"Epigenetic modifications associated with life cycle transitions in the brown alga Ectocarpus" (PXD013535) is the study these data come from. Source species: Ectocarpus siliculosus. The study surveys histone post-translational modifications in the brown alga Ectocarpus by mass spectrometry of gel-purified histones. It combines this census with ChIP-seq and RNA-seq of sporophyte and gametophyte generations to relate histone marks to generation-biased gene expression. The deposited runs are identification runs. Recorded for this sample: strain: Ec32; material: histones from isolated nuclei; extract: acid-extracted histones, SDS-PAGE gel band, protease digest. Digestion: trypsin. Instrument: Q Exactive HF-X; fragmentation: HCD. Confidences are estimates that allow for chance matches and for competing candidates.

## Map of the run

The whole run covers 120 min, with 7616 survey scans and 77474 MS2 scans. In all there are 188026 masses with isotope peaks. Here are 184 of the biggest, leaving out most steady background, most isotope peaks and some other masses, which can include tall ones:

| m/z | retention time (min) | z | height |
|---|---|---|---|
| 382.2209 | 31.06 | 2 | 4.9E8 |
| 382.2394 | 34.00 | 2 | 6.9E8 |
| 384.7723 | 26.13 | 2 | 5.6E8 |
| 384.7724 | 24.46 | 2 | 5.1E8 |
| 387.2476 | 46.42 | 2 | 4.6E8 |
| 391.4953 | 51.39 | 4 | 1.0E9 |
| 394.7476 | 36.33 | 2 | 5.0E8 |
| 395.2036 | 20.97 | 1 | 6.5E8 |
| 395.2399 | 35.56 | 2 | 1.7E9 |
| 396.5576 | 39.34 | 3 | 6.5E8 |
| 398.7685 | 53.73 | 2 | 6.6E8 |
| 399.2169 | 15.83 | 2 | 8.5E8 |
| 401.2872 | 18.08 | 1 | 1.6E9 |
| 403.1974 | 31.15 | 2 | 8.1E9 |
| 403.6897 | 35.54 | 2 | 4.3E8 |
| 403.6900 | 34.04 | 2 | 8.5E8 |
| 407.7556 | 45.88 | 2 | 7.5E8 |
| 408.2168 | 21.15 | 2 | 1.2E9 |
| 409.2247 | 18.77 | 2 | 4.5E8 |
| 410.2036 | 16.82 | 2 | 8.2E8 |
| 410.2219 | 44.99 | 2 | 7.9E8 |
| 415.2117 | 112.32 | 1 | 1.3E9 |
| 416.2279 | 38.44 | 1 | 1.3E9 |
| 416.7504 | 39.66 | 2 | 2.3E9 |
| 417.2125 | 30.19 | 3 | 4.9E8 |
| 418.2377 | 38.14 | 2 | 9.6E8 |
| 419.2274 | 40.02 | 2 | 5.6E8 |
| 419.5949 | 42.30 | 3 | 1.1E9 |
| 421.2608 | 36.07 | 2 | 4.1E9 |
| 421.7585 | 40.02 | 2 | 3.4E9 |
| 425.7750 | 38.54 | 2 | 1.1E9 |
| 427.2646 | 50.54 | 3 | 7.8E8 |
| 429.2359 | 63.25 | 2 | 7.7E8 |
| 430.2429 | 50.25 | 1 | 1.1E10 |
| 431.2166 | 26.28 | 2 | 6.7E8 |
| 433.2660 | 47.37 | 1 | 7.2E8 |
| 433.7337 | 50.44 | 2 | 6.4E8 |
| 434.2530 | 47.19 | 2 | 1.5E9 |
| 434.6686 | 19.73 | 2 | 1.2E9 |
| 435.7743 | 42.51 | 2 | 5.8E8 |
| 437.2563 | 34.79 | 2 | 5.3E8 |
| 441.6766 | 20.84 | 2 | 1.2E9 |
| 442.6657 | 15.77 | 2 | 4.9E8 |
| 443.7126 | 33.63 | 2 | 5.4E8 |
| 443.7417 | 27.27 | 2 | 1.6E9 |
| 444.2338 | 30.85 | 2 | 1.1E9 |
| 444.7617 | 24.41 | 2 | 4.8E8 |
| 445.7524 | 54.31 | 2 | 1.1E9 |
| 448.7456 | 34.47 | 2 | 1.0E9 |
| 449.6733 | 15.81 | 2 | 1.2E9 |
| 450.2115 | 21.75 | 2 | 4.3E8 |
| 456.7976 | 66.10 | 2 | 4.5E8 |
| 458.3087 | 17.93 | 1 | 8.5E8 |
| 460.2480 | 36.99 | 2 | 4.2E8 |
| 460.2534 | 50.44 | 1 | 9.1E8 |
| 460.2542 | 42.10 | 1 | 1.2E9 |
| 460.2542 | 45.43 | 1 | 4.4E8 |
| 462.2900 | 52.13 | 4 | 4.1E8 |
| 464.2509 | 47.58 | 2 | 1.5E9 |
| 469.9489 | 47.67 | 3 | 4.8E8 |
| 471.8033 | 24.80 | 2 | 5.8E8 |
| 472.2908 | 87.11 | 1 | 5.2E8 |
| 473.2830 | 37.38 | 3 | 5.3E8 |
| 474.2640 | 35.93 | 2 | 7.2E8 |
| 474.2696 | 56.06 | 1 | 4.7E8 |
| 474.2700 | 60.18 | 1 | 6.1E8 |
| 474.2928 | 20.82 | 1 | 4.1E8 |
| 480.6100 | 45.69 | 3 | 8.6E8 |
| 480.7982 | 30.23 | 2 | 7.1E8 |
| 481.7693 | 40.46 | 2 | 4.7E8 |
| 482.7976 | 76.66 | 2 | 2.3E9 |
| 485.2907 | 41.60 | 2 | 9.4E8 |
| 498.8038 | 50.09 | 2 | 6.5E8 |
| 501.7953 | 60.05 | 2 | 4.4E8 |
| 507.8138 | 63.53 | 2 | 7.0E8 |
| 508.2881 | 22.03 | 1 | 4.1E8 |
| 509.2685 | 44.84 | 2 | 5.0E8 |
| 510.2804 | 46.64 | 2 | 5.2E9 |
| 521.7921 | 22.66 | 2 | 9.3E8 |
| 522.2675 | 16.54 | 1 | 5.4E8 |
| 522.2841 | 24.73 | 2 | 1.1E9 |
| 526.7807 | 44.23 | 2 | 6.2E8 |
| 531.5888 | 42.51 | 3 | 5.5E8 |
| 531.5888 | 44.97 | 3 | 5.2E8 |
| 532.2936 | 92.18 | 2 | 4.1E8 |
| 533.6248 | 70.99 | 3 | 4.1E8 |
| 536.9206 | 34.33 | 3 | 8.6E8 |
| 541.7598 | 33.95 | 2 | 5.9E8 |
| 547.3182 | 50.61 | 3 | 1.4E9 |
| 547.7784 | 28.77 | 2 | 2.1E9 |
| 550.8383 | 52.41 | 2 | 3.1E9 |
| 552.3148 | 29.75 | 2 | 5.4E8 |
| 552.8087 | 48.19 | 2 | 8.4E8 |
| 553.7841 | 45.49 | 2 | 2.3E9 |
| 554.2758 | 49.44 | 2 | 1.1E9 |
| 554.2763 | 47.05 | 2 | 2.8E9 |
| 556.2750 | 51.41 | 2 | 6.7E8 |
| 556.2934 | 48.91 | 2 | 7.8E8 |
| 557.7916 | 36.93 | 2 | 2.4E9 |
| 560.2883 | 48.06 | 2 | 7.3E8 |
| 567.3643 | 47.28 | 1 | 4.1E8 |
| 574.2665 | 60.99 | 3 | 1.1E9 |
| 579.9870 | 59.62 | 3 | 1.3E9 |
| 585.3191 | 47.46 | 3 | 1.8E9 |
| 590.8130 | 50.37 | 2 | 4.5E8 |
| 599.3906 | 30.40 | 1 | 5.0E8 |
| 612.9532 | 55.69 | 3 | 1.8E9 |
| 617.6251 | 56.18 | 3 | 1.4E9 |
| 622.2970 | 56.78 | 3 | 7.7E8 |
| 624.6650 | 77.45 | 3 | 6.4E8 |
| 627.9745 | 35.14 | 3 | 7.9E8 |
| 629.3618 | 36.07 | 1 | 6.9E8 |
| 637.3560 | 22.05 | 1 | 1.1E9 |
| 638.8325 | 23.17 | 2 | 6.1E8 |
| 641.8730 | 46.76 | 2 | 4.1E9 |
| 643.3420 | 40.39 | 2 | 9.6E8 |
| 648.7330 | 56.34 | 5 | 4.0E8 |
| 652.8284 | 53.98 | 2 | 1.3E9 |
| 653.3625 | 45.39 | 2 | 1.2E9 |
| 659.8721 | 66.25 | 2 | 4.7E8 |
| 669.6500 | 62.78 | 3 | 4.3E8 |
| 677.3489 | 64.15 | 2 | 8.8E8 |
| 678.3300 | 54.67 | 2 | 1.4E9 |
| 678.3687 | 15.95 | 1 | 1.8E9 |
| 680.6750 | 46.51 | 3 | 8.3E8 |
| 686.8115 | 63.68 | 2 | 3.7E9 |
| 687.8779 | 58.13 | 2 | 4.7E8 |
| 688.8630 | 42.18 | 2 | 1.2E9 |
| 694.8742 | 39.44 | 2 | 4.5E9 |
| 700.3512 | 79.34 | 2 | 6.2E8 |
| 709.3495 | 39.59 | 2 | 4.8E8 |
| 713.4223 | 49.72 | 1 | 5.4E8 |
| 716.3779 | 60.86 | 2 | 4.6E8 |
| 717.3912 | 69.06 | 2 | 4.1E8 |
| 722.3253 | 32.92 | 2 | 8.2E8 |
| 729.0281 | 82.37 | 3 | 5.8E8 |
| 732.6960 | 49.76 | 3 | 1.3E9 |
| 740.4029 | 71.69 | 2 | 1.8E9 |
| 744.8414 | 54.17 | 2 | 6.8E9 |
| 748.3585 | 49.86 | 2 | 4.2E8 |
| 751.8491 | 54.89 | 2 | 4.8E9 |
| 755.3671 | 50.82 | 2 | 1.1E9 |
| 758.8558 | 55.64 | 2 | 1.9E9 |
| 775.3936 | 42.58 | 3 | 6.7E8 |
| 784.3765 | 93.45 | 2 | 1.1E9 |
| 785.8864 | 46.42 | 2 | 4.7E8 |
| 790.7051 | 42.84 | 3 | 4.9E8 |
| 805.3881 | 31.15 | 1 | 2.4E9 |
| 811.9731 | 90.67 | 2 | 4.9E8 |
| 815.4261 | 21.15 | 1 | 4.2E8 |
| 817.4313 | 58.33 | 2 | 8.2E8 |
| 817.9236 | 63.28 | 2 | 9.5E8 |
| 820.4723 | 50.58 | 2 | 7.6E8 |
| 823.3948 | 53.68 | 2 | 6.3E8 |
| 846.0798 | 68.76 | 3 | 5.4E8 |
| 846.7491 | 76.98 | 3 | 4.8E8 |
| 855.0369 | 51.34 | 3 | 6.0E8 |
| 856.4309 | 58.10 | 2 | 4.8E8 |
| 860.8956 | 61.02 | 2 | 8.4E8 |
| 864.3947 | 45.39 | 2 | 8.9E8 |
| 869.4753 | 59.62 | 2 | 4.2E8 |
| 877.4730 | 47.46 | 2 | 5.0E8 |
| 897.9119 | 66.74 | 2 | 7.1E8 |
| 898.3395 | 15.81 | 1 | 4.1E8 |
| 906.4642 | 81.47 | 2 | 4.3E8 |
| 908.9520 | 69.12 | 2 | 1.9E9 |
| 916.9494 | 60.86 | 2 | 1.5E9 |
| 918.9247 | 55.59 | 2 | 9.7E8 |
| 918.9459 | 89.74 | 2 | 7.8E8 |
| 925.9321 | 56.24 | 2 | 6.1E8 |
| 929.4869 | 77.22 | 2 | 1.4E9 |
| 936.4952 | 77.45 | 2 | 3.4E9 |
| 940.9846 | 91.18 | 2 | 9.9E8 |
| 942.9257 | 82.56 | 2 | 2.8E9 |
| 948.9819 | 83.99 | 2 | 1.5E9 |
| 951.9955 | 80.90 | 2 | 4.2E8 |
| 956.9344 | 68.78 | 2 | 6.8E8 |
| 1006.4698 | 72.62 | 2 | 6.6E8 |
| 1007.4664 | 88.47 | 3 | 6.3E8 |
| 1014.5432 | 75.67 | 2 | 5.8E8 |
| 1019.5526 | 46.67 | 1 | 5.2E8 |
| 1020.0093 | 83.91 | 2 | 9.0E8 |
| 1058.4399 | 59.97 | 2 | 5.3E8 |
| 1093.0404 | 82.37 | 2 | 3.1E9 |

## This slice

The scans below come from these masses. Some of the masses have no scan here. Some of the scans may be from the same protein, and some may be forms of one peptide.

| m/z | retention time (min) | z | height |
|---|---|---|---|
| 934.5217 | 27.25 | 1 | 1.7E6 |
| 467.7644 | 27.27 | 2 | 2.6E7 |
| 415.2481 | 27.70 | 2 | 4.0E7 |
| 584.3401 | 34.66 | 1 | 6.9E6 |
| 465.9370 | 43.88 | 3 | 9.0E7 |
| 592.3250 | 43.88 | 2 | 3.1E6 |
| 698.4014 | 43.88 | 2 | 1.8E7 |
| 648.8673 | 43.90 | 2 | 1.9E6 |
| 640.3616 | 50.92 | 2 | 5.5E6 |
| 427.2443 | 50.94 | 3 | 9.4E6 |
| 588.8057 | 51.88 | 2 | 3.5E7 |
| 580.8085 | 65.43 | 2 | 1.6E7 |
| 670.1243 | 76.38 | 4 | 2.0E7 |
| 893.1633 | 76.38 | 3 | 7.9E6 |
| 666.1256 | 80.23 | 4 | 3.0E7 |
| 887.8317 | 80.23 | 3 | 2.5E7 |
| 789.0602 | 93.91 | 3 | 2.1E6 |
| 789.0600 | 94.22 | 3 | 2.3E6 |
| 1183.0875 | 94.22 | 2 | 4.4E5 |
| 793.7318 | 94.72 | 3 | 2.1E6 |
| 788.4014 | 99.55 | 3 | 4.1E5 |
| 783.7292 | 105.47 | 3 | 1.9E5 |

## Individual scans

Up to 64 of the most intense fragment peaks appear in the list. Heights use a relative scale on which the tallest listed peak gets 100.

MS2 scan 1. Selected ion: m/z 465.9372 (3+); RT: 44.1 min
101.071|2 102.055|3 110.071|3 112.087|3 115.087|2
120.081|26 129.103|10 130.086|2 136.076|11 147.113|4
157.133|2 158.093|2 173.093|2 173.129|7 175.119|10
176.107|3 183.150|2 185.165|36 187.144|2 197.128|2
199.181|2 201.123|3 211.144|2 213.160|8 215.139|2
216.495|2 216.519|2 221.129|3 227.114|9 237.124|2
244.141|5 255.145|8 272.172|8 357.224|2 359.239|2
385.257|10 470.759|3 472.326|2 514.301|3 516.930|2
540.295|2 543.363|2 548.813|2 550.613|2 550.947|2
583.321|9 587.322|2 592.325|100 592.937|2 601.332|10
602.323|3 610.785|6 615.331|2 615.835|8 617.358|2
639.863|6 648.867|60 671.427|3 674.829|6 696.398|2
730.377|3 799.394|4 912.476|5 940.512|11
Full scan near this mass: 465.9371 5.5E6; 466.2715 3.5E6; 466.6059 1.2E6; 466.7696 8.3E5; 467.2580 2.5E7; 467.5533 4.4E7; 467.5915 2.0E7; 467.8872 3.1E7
Fragment annotation: y1 +R at 175.119; y2 +P at 272.172; y3 +L at 385.257; y4 +E at 514.301; y5 +S at 601.332; y6 +E at 730.377; y8 +PL at 940.512; y8++ at 470.759; y9++ +R at 548.813; y10++ +S at 592.325; y11++ +L at 648.867; b2 +VL at 213.160; y1-NH3 at 158.093; y2-NH3 at 255.145; y5-H2O at 583.321; y9-NH3++ at 540.295; y11-H2O++ at 639.863; a2 at 185.165; internal LS-CO at 173.129; internal PL-CO at 183.150; internal LS at 201.123; internal PL at 211.144; internal SR at 244.141; internal LSR at 357.224; immonium E at 102.055; immonium R-NH3 at 112.087
Possible identities:
- VLSRPLESELPR, 0.99
Source protein: Prohibitin (Phb1, D7FVV6)

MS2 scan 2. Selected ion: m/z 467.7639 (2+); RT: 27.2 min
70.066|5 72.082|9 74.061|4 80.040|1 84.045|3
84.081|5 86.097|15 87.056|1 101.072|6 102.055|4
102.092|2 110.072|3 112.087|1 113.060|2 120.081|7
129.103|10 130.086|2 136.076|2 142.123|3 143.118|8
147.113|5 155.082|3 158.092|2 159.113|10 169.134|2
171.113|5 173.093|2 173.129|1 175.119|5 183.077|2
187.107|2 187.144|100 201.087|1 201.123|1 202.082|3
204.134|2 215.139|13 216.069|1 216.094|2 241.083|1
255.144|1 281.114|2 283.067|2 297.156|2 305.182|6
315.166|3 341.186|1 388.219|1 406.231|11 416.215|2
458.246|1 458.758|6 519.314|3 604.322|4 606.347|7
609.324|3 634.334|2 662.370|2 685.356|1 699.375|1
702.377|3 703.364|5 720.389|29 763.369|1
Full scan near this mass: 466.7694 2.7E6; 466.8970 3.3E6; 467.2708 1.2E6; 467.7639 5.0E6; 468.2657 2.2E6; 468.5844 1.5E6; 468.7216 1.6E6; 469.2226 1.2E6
Fragment annotation: y1 +K at 147.113; y3 +GT at 305.182; y4 +T at 406.231; y5 +I at 519.314; y6 +S at 606.347; y7 +N at 720.389; b2 +TI at 215.139; b4 +NS at 416.215; y1-H2O at 129.103; y1-NH3 at 130.086; y4-H2O at 388.219; y7-H2O at 702.377; y7-NH3 at 703.364; a1 at 74.061; a2 at 187.144; prec-H2O++ at 458.758; internal SI-CO at 173.129; internal SI at 201.123; internal NS at 202.082; internal INS-H2O at 297.156; internal INS at 315.166; immonium K-NH3 at 84.081; immonium L/I at 86.097; immonium N at 87.056
Possible identities:
- TINSITGTK, 0.99
Source protein: Prohibitin (Phb1, D7FVV6)

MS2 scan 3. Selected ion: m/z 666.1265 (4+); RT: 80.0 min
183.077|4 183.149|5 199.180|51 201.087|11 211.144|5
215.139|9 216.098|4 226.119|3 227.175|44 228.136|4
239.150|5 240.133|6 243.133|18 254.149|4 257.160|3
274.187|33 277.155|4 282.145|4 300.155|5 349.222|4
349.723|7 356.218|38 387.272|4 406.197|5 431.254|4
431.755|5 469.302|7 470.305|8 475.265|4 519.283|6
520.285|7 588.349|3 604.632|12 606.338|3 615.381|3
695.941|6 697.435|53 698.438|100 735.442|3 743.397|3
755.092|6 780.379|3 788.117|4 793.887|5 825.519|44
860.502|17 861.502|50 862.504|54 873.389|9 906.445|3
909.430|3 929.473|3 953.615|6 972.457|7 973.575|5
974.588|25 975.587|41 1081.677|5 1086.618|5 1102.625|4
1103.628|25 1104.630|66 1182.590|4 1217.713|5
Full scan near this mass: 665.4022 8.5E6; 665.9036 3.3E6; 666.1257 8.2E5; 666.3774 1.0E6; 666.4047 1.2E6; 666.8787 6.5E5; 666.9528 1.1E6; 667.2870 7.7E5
Fragment annotation: y2 +VR at 274.187; y5 +IID at 615.381; y7 +PI at 825.519; y8 +K at 953.615; y9 +Q at 1081.677; y12++ +PIV at 695.941; y19++ at 1103.628; y20+++ +G at 755.092; y21+++ +V at 788.117; b2 +EA at 201.087; b3 +V at 300.155; y2-NH3 at 257.160; b2-H2O at 183.077; b3-H2O at 282.145
Possible identities:
- EAVVGEGTHFMIPIVQKPIIIDVR, 0.90
Source protein: Prohibitin (Phb1, D7FVV6)
Probably mixed in: LLELYPNVLVR/2 at m/z 664.90, with b2 at 227.175; b3 at 356.218; y3 at 387.272; b4 at 469.302; y6 at 697.435; y7 at 860.502; y9 at 1102.625

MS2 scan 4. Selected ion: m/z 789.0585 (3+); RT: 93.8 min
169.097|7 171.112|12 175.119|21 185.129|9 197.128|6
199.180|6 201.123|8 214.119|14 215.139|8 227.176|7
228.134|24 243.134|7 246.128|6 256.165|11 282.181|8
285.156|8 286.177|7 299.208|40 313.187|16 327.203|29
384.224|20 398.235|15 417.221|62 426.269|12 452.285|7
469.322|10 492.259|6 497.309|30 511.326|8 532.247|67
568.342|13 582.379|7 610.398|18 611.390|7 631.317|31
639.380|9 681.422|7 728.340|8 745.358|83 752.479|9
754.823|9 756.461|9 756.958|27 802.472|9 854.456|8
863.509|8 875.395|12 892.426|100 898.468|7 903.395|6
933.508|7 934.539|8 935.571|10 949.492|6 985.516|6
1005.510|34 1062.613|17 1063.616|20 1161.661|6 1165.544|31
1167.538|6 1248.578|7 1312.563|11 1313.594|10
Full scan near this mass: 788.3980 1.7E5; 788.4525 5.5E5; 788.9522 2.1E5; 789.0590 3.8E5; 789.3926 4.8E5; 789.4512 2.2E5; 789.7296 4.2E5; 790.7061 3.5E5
Fragment annotation: y1 +R at 175.119; y4 +GGQ at 417.221; y5 +D at 532.247; y6 +V at 631.317; y7 +N at 745.358; y8 +F at 892.426; y9 +L at 1005.510; y10 +C(+57.02) at 1165.544; y11 +M(+15.99) at 1312.563; b2 +LG at 171.112; b3 +G at 228.134; b4 +V at 327.203; b5 +V at 426.269; b6 +A at 497.309; b7 +I at 610.398; b8 +A at 681.422; y7-NH3 at 728.340; y8-NH3 at 875.395; y11-CH4SO at 1248.578; a4 at 299.208; internal AI at 185.129; internal NV at 214.119; internal GVV at 256.165; internal GGVV at 313.187
Possible identities:
- LGGVVAIAAATEM(+15.99)C(+57.02)LFNVDGGQR, 0.99
Source protein: Prohibitin (Phb1, D7FVV6)

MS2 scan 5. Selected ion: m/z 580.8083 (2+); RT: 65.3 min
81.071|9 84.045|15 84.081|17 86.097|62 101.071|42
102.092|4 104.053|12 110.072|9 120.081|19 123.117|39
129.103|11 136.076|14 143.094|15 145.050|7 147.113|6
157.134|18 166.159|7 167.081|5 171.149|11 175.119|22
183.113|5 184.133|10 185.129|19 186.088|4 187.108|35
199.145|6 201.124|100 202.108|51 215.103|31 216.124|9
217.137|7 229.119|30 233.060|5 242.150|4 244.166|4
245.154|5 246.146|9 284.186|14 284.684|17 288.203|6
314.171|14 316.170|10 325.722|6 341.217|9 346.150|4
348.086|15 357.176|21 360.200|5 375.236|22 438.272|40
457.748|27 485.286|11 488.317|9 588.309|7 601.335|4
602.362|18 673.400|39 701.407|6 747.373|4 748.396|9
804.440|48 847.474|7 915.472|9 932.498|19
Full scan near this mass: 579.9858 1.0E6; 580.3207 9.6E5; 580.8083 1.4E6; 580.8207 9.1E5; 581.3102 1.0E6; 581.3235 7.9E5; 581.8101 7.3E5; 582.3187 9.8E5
Fragment annotation: y1 +R at 175.119; y2 +L at 288.203; y3 +S at 375.236; y4 +I at 488.317; y5 +N at 602.362; y6 +A at 673.400; y7 +M at 804.440; y8 +Q at 932.498; b2 +DL at 229.119; b3 +Q at 357.176; y8-NH3 at 915.472; y8-H2O++ at 457.748; a2 at 201.124; internal AN at 186.088; internal LQ at 242.150; immonium Q-NH3 at 84.045; immonium L/I at 86.097; immonium Q at 101.071; immonium M at 104.053
Possible identities:
- DLQMANISLR, 0.99
Source protein: Prohibitin (Phb1, D7FVV6)
Probably mixed in: DVVVFYPPPK/2 at m/z 580.82, with y1 at 147.113; b2 at 215.103; y2 at 244.166; b3 at 314.171; y3 at 341.217; y4 at 438.272; y5 at 601.335; y7 at 847.474

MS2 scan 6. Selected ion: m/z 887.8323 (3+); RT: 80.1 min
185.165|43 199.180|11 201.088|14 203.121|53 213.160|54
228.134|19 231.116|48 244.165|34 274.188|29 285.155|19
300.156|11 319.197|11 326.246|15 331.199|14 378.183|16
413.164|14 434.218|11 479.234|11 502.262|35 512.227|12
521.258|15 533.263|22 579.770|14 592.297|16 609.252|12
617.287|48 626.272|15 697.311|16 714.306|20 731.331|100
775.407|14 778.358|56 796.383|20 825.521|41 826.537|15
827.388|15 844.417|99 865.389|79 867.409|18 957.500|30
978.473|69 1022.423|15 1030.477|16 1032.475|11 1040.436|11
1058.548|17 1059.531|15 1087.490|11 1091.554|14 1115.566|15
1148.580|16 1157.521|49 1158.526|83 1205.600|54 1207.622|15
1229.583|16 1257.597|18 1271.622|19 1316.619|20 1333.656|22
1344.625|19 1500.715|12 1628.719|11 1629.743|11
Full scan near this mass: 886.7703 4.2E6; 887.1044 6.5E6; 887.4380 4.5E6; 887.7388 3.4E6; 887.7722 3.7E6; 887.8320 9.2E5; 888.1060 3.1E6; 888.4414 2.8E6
Same neutral mass as scan 3, in a different charge state and at about the same time. The peaks in common include that scan's b2, b3, y2 and y7.
Fragment annotation: y2 +VR at 274.188; y7 at 825.521; b2 +EA at 201.088; b3 +V at 300.156; b11 at 1158.526; b11++ at 579.770; b12 +I at 1271.622
Possible identities:
- EAVVGEGTHFMIPIVQKPIIIDVR, 0.90
Source protein: Prohibitin (Phb1, D7FVV6)
Probably mixed in: GINPDEAVAYGAAVQGGILSGEASDATK/3 at m/z 887.77, with b3 at 285.155; y3 at 319.197; y5 at 521.258; y6 at 592.297; b7 at 697.311; y8 at 778.358; b8 at 796.383; y9 at 865.389; y10 at 978.473; y11 at 1091.554; y12 at 1148.580; y13 at 1205.600; b13 at 1229.583; y14 at 1333.656

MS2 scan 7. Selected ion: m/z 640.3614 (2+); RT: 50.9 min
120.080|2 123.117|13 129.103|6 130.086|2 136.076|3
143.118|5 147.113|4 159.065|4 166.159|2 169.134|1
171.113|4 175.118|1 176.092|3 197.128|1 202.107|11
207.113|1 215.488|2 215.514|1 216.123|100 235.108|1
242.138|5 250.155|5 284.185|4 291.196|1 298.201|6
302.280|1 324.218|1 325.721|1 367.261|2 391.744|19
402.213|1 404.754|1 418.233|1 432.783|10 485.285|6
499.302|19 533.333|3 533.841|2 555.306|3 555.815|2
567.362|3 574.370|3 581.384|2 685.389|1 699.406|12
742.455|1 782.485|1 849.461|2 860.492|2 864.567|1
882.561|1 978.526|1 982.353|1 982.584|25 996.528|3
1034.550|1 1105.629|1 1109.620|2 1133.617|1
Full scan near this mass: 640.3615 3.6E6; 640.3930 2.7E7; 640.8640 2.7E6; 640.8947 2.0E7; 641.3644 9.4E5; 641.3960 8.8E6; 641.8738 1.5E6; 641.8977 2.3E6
Fragment annotation: y1 +K at 147.113; y8 at 996.528; y9 +I at 1109.620; y9++ at 555.306; b2 +AV at 171.113; b7 at 849.461; b9 +QG at 1034.550; b10 +V at 1133.617; y1-H2O at 129.103; y1-NH3 at 130.086; y8-H2O at 978.526; a2 at 143.118; immonium F at 120.080
Possible identities:
- AVIFDRFQGVK, 0.90
Source protein: Prohibitin (Phb1, D7FVV6)

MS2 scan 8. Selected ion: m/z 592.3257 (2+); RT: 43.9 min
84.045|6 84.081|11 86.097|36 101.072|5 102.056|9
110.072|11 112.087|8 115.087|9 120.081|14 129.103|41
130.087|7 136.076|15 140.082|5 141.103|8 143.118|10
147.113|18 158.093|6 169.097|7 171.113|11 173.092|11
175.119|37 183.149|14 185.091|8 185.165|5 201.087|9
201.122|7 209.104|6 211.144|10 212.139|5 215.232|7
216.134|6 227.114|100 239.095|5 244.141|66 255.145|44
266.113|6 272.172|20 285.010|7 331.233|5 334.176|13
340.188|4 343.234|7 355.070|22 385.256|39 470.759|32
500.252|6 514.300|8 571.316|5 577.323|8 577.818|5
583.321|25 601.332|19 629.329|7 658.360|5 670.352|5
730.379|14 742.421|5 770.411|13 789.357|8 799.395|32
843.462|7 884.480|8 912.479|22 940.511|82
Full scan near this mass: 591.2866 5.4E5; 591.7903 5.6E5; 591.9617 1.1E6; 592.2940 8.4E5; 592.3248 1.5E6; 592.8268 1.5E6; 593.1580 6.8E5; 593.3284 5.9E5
Compared with scan 1, the neutral mass is about 212.15 Da lighter. The two peak together, so the shorter may have broken off the longer in the ion source. The peaks in common include scan 1's y1, y2, y3, y4, y5, y6, y8 and y8++.
Fragment annotation: y1 +R at 175.119; y2 +P at 272.172; y3 +L at 385.256; y4 +E at 514.300; y5 +S at 601.332; y6 +E at 730.379; y7 +L at 843.462; y8 +P at 940.511; y8++ at 470.759; b2 +SR at 244.141; b5 +PLE at 583.321; b6 +S at 670.352; b7 +E at 799.395; b8 +L at 912.479; y1-NH3 at 158.093; y2-NH3 at 255.145; b2-NH3 at 227.114; a8 at 884.480; internal PL-CO at 183.149; internal PL at 211.144; internal PLE at 340.188; immonium E-H2O at 84.045; immonium L/I at 86.097; immonium E at 102.056; immonium R-NH3 at 112.087
Possible identities:
- SRPLESELPR, 0.99
Source protein: Prohibitin (Phb1, D7FVV6)

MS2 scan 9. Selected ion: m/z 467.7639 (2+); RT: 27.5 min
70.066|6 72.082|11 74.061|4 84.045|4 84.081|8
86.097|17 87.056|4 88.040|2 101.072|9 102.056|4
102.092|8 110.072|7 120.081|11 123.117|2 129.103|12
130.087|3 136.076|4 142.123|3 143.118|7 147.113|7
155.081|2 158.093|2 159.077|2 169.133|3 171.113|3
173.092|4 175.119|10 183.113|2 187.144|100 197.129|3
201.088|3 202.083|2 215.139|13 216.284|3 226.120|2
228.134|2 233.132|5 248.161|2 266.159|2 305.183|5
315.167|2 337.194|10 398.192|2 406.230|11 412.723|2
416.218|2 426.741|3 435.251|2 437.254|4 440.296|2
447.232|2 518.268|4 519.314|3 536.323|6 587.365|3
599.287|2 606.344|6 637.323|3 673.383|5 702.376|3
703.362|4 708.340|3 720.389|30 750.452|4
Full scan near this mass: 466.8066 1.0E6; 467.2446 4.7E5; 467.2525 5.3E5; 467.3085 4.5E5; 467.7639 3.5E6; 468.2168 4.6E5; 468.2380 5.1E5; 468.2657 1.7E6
Same precursor as scan 2 and at about the same time. Recurring here: that scan's b2, b4, y1, y3, y4, y5, y6 and y7.
Fragment annotation: y1 +K at 147.113; y2 +T at 248.161; y3 +G at 305.183; y4 +T at 406.230; y5 +I at 519.314; y6 +S at 606.344; y7 +N at 720.389; b2 +TI at 215.139; b4 +NS at 416.218; y1-H2O at 129.103; y1-NH3 at 130.087; y7-H2O at 702.376; y7-NH3 at 703.362; b2-H2O at 197.129; a1 at 74.061; a2 at 187.144; internal TG at 159.077; internal NS at 202.083; internal IN at 228.134; internal INS at 315.167; immonium K-NH3 at 84.081; immonium L/I at 86.097; immonium N at 87.056
Possible identities:
- TINSITGTK, 0.99
Source protein: Prohibitin (Phb1, D7FVV6)

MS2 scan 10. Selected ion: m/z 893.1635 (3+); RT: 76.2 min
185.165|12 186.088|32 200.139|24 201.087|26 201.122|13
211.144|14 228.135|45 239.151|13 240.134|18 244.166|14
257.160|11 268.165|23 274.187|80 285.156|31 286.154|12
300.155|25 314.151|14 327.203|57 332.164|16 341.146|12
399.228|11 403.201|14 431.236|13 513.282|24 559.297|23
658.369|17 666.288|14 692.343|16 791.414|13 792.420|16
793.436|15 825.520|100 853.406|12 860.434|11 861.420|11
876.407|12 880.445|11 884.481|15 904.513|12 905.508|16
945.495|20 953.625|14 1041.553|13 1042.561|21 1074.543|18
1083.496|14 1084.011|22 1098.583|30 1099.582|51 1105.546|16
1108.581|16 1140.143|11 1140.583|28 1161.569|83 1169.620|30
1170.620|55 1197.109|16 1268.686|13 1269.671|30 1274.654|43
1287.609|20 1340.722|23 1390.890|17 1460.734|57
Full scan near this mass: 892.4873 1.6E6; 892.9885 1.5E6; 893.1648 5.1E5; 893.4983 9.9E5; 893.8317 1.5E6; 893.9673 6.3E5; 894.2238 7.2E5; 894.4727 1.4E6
Compared with scan 3, the neutral mass is about 15.99 Da heavier. Recurring here: scan 3's b2, b3, y2, y7 and y8.
Fragment annotation: y2 +VR at 274.187; y7 at 825.520; y8 +K at 953.625; y12 at 1390.890; y20++ at 1140.143; b2 +EA at 201.087; b3 +V at 300.155; b4 +V at 399.228; b12 at 1287.609; y2-NH3 at 257.160; internal AVVG at 327.203
Possible identities:
- EAVVGEGTHFM(+15.99)IPIVQKPIIIDVR, 0.90
Source protein: Prohibitin (Phb1, D7FVV6)

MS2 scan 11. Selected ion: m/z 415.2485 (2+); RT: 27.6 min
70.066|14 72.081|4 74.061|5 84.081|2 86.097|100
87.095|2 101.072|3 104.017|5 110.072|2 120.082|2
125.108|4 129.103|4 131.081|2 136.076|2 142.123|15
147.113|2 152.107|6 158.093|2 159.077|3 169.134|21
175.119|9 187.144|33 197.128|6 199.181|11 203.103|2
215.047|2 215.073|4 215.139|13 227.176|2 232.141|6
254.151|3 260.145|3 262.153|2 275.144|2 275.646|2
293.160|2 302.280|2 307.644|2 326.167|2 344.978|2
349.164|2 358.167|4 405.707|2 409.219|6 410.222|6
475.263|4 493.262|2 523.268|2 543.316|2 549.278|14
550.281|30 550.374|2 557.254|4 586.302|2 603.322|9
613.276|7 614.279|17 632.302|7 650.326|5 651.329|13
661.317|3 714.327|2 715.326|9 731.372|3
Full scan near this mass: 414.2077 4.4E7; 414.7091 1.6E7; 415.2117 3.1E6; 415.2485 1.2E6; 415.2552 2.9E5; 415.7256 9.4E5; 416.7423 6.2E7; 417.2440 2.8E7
Fragment annotation: y1 +R at 175.119; y2 +S at 262.153; y4 +NV at 475.263; y5 +Q at 603.322; b2 +LL at 227.176; y1-NH3 at 158.093; y5-H2O++ at 293.160; a2 at 199.181; immonium V at 72.081; immonium L/I at 86.097; immonium Q at 101.072
Possible identities:
- LLQNVSR, 0.35
Source protein: Prohibitin (Phb1, D7FVV6), if the peptide is right

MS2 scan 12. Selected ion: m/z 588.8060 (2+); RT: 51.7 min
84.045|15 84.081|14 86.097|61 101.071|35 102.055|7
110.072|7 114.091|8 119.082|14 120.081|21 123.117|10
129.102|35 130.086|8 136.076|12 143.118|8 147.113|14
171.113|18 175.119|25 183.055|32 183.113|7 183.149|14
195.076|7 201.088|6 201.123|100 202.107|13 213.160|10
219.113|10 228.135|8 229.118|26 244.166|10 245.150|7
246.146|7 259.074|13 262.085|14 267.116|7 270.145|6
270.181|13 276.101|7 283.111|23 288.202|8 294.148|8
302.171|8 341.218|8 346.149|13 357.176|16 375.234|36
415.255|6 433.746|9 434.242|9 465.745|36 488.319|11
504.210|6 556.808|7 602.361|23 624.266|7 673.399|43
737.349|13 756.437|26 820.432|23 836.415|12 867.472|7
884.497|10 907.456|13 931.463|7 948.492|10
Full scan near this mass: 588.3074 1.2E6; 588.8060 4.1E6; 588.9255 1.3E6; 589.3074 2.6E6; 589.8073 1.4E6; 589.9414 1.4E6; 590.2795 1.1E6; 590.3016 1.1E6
Compared with scan 5, the neutral mass is about 16.00 Da heavier. Shared peaks include that scan's b2, b3, y1, y2, y3, y4, y5 and y6. Moved by the same mass: that scan's y7 to 820.432, y8 to 948.492.
Fragment annotation: y1 +R at 175.119; y2 +L at 288.202; y3 +S at 375.234; y4 +I at 488.319; y5 +N at 602.361; y6 +A at 673.399; y7 +M(+15.99) at 820.432; y8 +Q at 948.492; b2 +DL at 229.118; b3 +Q at 357.176; b4 +M(+15.99) at 504.210; y7-CH4SO at 756.437; y8-CH4SO at 884.497; y8-NH3 at 931.463; y8-H2O++ at 465.745; a2 at 201.123; prec-CH4SO++ at 556.808; internal NI at 228.135; internal QM(+15.99) at 276.101; immonium Q-NH3 at 84.045; immonium L/I at 86.097; immonium Q at 101.071
Possible identities:
- DLQM(+15.99)ANISLR, 0.99
Source protein: Prohibitin (Phb1, D7FVV6)

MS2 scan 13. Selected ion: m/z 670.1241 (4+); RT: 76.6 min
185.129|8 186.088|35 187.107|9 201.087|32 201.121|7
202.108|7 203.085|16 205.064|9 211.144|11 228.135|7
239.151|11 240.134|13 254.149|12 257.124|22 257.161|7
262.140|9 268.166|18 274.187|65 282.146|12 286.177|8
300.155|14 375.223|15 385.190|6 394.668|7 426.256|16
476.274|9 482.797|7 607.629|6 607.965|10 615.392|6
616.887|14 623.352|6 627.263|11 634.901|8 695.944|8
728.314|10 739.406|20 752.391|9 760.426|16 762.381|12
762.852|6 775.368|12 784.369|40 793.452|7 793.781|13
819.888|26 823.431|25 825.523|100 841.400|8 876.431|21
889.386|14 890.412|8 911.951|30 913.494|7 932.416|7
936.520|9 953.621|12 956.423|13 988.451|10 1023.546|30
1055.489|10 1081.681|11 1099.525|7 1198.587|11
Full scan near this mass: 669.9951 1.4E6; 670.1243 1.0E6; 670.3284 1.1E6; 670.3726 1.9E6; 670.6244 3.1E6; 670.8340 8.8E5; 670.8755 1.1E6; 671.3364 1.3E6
The same neutral mass as scan 10, in a different charge state and at about the same time. Shared peaks include scan 10's b2, b3, y2, y7 and y8.
Fragment annotation: y2 +VR at 274.187; y5 +IID at 615.392; y7 +PI at 825.523; y8 +K at 953.621; y9 +Q at 1081.681; y12++ +PIV at 695.944; y20+++ at 760.426; y21+++ +V at 793.452; b2 +EA at 201.087; b3 +V at 300.155; y2-NH3 at 257.161; b3-H2O at 282.146; b19-NH3++ at 1023.546; y21+++ 13C at 793.781
Possible identities:
- EAVVGEGTHFM(+15.99)IPIVQKPIIIDVR, 0.90
Source protein: Prohibitin (Phb1, D7FVV6)

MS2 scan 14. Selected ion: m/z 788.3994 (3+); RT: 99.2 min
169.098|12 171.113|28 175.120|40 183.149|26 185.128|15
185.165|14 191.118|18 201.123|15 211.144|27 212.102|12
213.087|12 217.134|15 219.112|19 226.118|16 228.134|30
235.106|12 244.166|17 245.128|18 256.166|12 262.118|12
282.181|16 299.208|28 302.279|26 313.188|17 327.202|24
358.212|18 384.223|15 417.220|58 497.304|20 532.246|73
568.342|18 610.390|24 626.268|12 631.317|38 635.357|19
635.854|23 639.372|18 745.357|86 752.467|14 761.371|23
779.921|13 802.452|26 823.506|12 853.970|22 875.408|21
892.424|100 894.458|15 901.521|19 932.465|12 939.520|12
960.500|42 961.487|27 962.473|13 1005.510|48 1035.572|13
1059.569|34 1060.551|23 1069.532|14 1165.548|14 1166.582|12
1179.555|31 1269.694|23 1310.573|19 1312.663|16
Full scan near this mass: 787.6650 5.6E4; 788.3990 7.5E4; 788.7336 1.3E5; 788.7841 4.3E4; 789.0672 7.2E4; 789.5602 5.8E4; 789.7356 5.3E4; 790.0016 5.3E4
Compared with scan 4, the neutral mass is about 1.98 Da lighter. The peaks in common include scan 4's b7, y1, y4, y5, y6, y7, y8 and y9.
Fragment annotation: y1 +R at 175.120; y4 +GGQ at 417.220; y5 +D at 532.246; y6 +V at 631.317; y7 +N at 745.357; y8 +F at 892.424; y9 +L at 1005.510; y10 +C(+71.04) at 1179.555; b2 +LG at 171.113; b3 +G at 228.134; b4 +V at 327.202; b6 +VA at 497.304; b7 +I at 610.390; b9 +AA at 752.467; b10 +A at 823.506; b12-H2O at 1035.572; a4 at 299.208; internal AI at 185.128; internal GVV at 256.166; internal FN at 262.118; internal GGVV at 313.188
Possible identities:
- LGGVVAIAAATEMC(+71.04)LFNVDGGQR, 0.90
Source protein: Prohibitin (Phb1, D7FVV6)

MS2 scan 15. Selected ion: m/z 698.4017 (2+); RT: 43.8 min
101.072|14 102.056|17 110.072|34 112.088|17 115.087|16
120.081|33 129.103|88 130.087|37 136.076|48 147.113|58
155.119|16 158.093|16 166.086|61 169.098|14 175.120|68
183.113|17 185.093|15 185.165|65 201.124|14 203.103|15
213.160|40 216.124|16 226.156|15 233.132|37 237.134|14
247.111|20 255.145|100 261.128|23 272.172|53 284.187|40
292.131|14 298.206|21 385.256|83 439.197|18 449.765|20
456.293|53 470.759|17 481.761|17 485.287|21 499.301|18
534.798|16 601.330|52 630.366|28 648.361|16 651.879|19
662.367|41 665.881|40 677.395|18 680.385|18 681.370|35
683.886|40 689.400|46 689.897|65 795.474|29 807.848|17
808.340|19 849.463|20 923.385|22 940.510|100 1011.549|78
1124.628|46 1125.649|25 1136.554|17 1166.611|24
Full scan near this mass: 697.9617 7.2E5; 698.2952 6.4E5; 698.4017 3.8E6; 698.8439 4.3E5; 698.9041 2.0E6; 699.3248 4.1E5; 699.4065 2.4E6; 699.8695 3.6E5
Same neutral mass as scan 1, in a different charge state and at about the same time. The peaks in common include that scan's b2, y1, y2, y3, y5, y8 and y8++.
Fragment annotation: y1 +R at 175.120; y2 +P at 272.172; y3 +L at 385.256; y5 +SE at 601.330; y8 +PLE at 940.510; y8++ at 470.759; b2 +VL at 213.160; b4 +SR at 456.293; b7 +PLE at 795.474; b9 +SE at 1011.549; b10 +L at 1124.628; y1-NH3 at 158.093; y2-NH3 at 255.145; y10-NH3 at 1166.611; a2 at 185.165; prec-H2O++ at 689.400; internal LS-H2O at 183.113; internal LS at 201.124; immonium E at 102.056; immonium R-NH3 at 112.088; prec-H2O++ 13C at 689.897
Possible identities:
- VLSRPLESELPR, 0.99
Source protein: Prohibitin (Phb1, D7FVV6)

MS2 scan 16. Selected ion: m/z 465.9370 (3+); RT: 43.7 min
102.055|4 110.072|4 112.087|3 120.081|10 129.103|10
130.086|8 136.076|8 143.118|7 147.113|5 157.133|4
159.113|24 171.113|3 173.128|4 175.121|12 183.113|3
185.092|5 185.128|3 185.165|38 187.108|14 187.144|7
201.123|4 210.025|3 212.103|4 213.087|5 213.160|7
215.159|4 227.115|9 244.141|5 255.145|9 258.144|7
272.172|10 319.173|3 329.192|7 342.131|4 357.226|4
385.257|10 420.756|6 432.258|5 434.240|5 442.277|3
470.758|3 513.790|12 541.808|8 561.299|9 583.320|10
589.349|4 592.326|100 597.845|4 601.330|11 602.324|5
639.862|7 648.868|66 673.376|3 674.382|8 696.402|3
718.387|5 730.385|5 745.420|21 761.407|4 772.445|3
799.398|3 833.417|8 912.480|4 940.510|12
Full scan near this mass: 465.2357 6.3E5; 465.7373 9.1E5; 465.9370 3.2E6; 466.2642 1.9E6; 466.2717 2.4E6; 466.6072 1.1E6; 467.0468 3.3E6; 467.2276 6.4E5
Same neutral mass as scan 15, in a different charge state and at about the same time. The peaks in common include scan 15's b2, y1, y2, y3, y5, y8 and y8++.
Fragment annotation: y1 +R at 175.121; y2 +P at 272.172; y3 +L at 385.257; y5 +SE at 601.330; y8 +PLE at 940.510; y8++ at 470.758; y10++ +SR at 592.326; y11++ +L at 648.868; b2 +VL at 213.160; y2-NH3 at 255.145; y5-H2O at 583.320; y11-H2O++ at 639.862; a2 at 185.165; internal LS-CO at 173.128; internal LS-H2O at 183.113; internal LS at 201.123; internal SR at 244.141; internal LSR at 357.226; immonium E at 102.055; immonium R-NH3 at 112.087
Possible identities:
- VLSRPLESELPR, 0.99
Source protein: Prohibitin (Phb1, D7FVV6)

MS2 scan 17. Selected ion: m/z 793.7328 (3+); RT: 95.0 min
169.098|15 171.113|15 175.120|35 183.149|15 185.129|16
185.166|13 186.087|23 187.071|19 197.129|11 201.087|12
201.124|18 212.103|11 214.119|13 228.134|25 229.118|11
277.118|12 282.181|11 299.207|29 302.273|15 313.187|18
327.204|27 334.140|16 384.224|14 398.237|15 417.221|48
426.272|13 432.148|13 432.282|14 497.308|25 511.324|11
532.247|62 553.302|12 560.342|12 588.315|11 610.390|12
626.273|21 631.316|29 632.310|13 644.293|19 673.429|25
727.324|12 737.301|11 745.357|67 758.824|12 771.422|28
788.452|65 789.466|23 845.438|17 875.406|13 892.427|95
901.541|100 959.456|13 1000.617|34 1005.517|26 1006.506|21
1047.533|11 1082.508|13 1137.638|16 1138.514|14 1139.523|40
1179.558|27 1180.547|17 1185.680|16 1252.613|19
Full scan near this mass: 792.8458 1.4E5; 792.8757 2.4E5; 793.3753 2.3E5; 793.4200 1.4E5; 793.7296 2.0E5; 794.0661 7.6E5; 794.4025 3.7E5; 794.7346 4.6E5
Against scan 4, the neutral mass is about 14.02 Da heavier. Recurring here: scan 4's b7, y1, y4, y5, y6, y7, y8 and y9. Shifted by that mass: that scan's y10 to 1179.558.
Fragment annotation: y1 +R at 175.120; y4 +GGQ at 417.221; y5 +D at 532.247; y6 +V at 631.316; y7 +N at 745.357; y8 +F at 892.427; y9 +L at 1005.517; y10 +C(+71.04) at 1179.558; b2 +LG at 171.113; b3 +G at 228.134; b4 +V at 327.204; b5 +V at 426.272; b6 +A at 497.308; b7 +I at 610.390; y8-NH3 at 875.406; a4 at 299.207; internal GGV at 214.119; internal GGVV at 313.187
Possible identities:
- LGGVVAIAAATEM(+15.99)C(+71.04)LFNVDGGQR, 0.90
Source protein: Prohibitin (Phb1, D7FVV6)

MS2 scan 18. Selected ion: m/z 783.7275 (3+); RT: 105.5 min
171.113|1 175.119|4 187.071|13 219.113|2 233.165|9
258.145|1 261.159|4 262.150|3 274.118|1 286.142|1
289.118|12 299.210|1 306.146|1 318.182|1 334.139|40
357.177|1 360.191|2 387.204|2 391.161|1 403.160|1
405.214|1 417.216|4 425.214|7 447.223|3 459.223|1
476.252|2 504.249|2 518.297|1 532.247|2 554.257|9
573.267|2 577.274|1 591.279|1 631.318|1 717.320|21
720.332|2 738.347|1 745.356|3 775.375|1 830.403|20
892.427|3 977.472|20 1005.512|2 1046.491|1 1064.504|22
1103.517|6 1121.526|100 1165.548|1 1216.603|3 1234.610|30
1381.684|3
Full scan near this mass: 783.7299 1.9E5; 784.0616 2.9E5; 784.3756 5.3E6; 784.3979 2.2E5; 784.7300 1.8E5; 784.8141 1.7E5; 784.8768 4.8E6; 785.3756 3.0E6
Relative to scan 14, this peptide measures about 14.02 Da lighter. Shared peaks include scan 14's b2, y1, y4, y5, y6, y7, y8 and y9. Moved by the same mass: scan 14's y10 to 1165.548.
Fragment annotation: y1 +R at 175.119; y4 +GGQ at 417.216; y5 +D at 532.247; y6 +V at 631.318; y7 +N at 745.356; y8 +F at 892.427; y9 +L at 1005.512; y10 +C(+57.02) at 1165.548; b2 +LG at 171.113
Possible identities:
- LGGVVAIAAATEMC(+57.02)LFNVDGGQR, 0.90
Source protein: Prohibitin (Phb1, D7FVV6)

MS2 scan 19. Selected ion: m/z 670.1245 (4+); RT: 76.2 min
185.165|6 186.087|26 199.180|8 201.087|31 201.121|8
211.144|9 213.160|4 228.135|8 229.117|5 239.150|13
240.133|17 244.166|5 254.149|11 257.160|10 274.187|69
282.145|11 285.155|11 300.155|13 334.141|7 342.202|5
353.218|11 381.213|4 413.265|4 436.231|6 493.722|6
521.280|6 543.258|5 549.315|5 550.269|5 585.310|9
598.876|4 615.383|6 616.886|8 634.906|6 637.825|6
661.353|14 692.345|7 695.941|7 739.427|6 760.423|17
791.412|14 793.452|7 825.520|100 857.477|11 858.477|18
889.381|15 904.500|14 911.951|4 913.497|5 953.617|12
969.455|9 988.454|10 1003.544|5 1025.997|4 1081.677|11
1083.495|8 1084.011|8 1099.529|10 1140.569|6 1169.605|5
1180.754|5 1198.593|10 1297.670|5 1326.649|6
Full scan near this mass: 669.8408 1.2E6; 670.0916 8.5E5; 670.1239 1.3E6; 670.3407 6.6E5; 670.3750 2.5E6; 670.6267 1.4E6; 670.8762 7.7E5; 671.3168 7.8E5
Same neutral mass as scan 10, at another charge and at about the same time. Shared peaks include that scan's b2, b3, y2, y7 and y8.
Fragment annotation: y2 +VR at 274.187; y5 +IID at 615.383; y7 +PI at 825.520; y7++ at 413.265; y8 +K at 953.617; y9 +Q at 1081.677; y10 +V at 1180.754; y12++ +PI at 695.941; y20+++ at 760.423; y21+++ +V at 793.452; b2 +EA at 201.087; b3 +V at 300.155; y2-NH3 at 257.160; b3-H2O at 282.145; b4-H2O at 381.213; internal IV-CO at 185.165; internal IP at 211.144; internal IV at 213.160; internal VQ at 228.135; internal ID at 229.117; internal IID at 342.202
Possible identities:
- EAVVGEGTHFM(+15.99)IPIVQKPIIIDVR, 0.90
Source protein: Prohibitin (Phb1, D7FVV6)

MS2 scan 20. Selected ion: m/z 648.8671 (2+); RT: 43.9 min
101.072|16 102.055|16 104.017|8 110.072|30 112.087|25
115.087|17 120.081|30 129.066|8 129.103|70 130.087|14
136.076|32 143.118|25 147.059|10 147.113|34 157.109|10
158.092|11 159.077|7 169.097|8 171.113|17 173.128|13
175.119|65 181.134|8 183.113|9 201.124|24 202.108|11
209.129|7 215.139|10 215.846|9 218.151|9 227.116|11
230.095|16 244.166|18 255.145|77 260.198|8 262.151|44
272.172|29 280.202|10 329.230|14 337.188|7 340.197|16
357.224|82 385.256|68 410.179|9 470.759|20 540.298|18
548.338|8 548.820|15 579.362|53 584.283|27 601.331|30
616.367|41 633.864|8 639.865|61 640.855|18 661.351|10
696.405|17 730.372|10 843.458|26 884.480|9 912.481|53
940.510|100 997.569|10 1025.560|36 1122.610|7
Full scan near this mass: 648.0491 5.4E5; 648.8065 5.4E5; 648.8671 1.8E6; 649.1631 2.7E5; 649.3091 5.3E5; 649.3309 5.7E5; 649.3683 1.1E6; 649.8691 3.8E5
Against scan 15, the neutral mass is about 99.07 Da lighter. The two peak together, so the shorter may have broken off the longer in the ion source. The peaks in common include scan 15's y1, y2, y3, y5, y8 and y8++. Moved by the same mass: scan 15's b4 to 357.224 (b3 here), b7 to 696.405 (b6 here), b9 to 912.481 (b8 here), b10 to 1025.560 (b9 here).
Fragment annotation: y1 +R at 175.119; y2 +P at 272.172; y3 +L at 385.256; y5 +SE at 601.331; y6 +E at 730.372; y7 +L at 843.458; y8 +P at 940.510; y8++ at 470.759; b2 +LS at 201.124; b3 +R at 357.224; b6 +PLE at 696.405; b8 +SE at 912.481; b9 +L at 1025.560; b10 +P at 1122.610; y1-H2O at 157.109; y1-NH3 at 158.092; y2-NH3 at 255.145; y9-NH3++ at 540.298; b2-H2O at 183.113; b3-NH3 at 340.197; a2 at 173.128; a3 at 329.230; a8 at 884.480; a9 at 997.569; prec-H2O++ at 639.865; immonium E at 102.055; immonium R-NH3 at 112.087
Possible identities:
- LSRPLESELPR, 0.99
Source protein: Prohibitin (Phb1, D7FVV6)

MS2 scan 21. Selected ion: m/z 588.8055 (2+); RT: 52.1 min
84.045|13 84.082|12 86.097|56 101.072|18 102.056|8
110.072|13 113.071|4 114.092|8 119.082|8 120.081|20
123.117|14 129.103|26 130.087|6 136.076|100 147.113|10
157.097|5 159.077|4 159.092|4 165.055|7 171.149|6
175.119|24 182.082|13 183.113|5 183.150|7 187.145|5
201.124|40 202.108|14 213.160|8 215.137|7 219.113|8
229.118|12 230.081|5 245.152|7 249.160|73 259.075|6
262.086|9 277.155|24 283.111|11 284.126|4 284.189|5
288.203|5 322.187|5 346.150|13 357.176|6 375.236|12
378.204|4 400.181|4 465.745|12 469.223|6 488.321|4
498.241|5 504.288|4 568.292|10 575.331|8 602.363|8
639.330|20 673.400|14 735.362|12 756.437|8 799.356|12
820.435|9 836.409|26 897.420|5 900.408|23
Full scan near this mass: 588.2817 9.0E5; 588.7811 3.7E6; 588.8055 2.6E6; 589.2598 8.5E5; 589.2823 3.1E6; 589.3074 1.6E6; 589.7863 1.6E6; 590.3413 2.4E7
The same precursor as scan 12 and at about the same time. The peaks in common include scan 12's b3, y1, y2, y3, y4, y5, y6 and y7.
Fragment annotation: y1 +R at 175.119; y2 +L at 288.203; y3 +S at 375.236; y4 +I at 488.321; y5 +N at 602.363; y6 +A at 673.400; y7 +M(+15.99) at 820.435; b2 +DL at 229.118; b3 +Q at 357.176; y7-CH4SO at 756.437; y8-H2O++ at 465.745; a2 at 201.124; immonium Q-NH3 at 84.045; immonium L/I at 86.097; immonium Q at 101.072
Possible identities:
- DLQM(+15.99)ANISLR, 0.99
Source protein: Prohibitin (Phb1, D7FVV6)

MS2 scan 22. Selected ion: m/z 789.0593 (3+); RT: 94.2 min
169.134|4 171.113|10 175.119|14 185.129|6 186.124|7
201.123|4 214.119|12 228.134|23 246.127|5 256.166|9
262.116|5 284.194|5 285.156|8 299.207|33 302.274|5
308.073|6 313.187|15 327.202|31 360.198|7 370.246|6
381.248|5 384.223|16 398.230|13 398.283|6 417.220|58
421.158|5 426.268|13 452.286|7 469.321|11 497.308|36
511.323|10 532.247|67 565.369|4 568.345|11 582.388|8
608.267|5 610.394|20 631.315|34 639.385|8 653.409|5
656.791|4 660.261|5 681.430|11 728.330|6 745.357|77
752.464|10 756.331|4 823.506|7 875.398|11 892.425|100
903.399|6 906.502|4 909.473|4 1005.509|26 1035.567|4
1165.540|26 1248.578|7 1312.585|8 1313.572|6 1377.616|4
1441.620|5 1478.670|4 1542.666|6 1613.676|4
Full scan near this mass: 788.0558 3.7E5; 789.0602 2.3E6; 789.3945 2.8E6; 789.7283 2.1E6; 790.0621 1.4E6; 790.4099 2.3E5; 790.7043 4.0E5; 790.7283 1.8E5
Same precursor as scan 4 and at about the same time. The peaks in common include that scan's y4, y5, y6, y7, y8, y9, y10 and y11.
Fragment annotation: y1 +R at 175.119; y3 +GQ at 360.198; y4 +G at 417.220; y5 +D at 532.247; y6 +V at 631.315; y7 +N at 745.357; y8 +F at 892.425; y9 +L at 1005.509; y10 +C(+57.02) at 1165.540; y11 +M(+15.99) at 1312.585; y11++ at 656.791; y12 +E at 1441.620; y13 +T at 1542.666; b2 +LG at 171.113; b3 +G at 228.134; b4 +V at 327.202; b5 +V at 426.268; b6 +A at 497.308; b7 +I at 610.394; b8 +A at 681.430; b9 +A at 752.464; b10 +A at 823.506; y7-NH3 at 728.330; y8-NH3 at 875.398; y11-CH4SO at 1248.578; y12-CH4SO at 1377.616; y13-CH4SO at 1478.670; a4 at 299.207; internal AI at 185.129; internal NV-CO at 186.124; internal NV at 214.119; internal GVV at 256.166; internal FN at 262.116; internal VAI at 284.194; internal M(+15.99)C(+57.02) at 308.073; internal GGVV at 313.187; internal M(+15.99)C(+57.02)L at 421.158
Possible identities:
- LGGVVAIAAATEM(+15.99)C(+57.02)LFNVDGGQR, 0.99
Source protein: Prohibitin (Phb1, D7FVV6)

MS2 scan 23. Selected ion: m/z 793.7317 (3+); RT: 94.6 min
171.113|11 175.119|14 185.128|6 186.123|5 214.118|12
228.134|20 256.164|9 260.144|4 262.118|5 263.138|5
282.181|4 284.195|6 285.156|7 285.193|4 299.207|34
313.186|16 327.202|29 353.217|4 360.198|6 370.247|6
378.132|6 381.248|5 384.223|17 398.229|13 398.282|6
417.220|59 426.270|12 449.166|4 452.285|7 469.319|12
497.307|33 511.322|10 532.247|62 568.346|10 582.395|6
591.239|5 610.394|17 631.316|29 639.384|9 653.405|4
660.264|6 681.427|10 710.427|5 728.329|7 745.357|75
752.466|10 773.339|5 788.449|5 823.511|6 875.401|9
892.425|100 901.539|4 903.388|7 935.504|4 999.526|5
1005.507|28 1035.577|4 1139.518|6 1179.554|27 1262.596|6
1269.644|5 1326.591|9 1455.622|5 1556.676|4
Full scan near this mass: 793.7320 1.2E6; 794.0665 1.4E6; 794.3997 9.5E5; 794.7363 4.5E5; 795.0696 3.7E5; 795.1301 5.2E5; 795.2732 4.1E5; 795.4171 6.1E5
Same precursor as scan 17 and at about the same time. Recurring here: scan 17's y1, y4, y5, y6, y7, y8, y9 and y10.
Fragment annotation: y1 +R at 175.119; y3 +GQ at 360.198; y4 +G at 417.220; y5 +D at 532.247; y6 +V at 631.316; y7 +N at 745.357; y8 +F at 892.425; y9 +L at 1005.507; y10 +C(+71.04) at 1179.554; y11 +M(+15.99) at 1326.591; y12 +E at 1455.622; y13 +T at 1556.676; b2 +LG at 171.113; b3 +G at 228.134; b4 +V at 327.202; b5 +V at 426.270; b6 +A at 497.307; b7 +I at 610.394; b8 +A at 681.427; b9 +A at 752.466; y8-NH3 at 875.401; y11-CH4SO at 1262.596; b12-H2O at 1035.577; a4 at 299.207; a7 at 582.395; internal AI at 185.128; internal NV-CO at 186.123; internal NV at 214.118; internal GVV at 256.164; internal FN at 262.118; internal VAI at 284.195; internal GGVV at 313.186; internal TEM(+15.99) at 378.132; internal ATEM(+15.99) at 449.166
Possible identities:
- LGGVVAIAAATEM(+15.99)C(+71.04)LFNVDGGQR, 0.90
Source protein: Prohibitin (Phb1, D7FVV6)

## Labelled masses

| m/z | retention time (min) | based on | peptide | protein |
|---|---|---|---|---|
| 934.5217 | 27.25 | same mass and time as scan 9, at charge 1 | TINSITGTK | Phb1 |
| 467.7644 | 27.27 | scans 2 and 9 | TINSITGTK | Phb1 |
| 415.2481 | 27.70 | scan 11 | LLQNVSR (only a guess) | Phb1, if the peptide is right |
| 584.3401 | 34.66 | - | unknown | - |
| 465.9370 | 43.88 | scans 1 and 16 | VLSRPLESELPR | Phb1 |
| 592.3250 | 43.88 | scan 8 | SRPLESELPR | Phb1 |
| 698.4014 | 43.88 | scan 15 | VLSRPLESELPR | Phb1 |
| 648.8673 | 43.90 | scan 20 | LSRPLESELPR | Phb1 |
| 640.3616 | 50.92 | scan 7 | AVIFDRFQGVK | Phb1 |
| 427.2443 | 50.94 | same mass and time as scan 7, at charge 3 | AVIFDRFQGVK | Phb1 |
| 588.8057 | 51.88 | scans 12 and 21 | DLQM(+15.99)ANISLR | Phb1 |
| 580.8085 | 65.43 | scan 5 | DLQMANISLR | Phb1 |
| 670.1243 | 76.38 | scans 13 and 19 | EAVVGEGTHFM(+15.99)IPIVQKPIIIDVR | Phb1 |
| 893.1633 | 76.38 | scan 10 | EAVVGEGTHFM(+15.99)IPIVQKPIIIDVR | Phb1 |
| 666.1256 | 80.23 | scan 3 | EAVVGEGTHFMIPIVQKPIIIDVR | Phb1 |
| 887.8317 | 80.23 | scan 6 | EAVVGEGTHFMIPIVQKPIIIDVR | Phb1 |
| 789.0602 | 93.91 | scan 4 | LGGVVAIAAATEM(+15.99)C(+57.02)LFNVDGGQR | Phb1 |
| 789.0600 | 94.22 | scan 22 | LGGVVAIAAATEM(+15.99)C(+57.02)LFNVDGGQR | Phb1 |
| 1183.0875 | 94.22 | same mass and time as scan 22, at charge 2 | LGGVVAIAAATEM(+15.99)C(+57.02)LFNVDGGQR | Phb1 |
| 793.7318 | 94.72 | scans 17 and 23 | LGGVVAIAAATEM(+15.99)C(+71.04)LFNVDGGQR | Phb1 |
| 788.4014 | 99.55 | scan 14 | LGGVVAIAAATEMC(+71.04)LFNVDGGQR | Phb1 |
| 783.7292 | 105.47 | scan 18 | LGGVVAIAAATEMC(+57.02)LFNVDGGQR | Phb1 |

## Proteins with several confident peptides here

- Scans 1, 2, 3, 4, 5, 6, 7, 8, 9, 10, 12, 13, 14, 15, 16, 17, 18, 19, 20, 21, 22 and 23: 8 peptides of Prohibitin (Phb1, D7FVV6). These scans cover residues 12-69 and 74-104 of its 274 residues. Scan 11 may belong here too.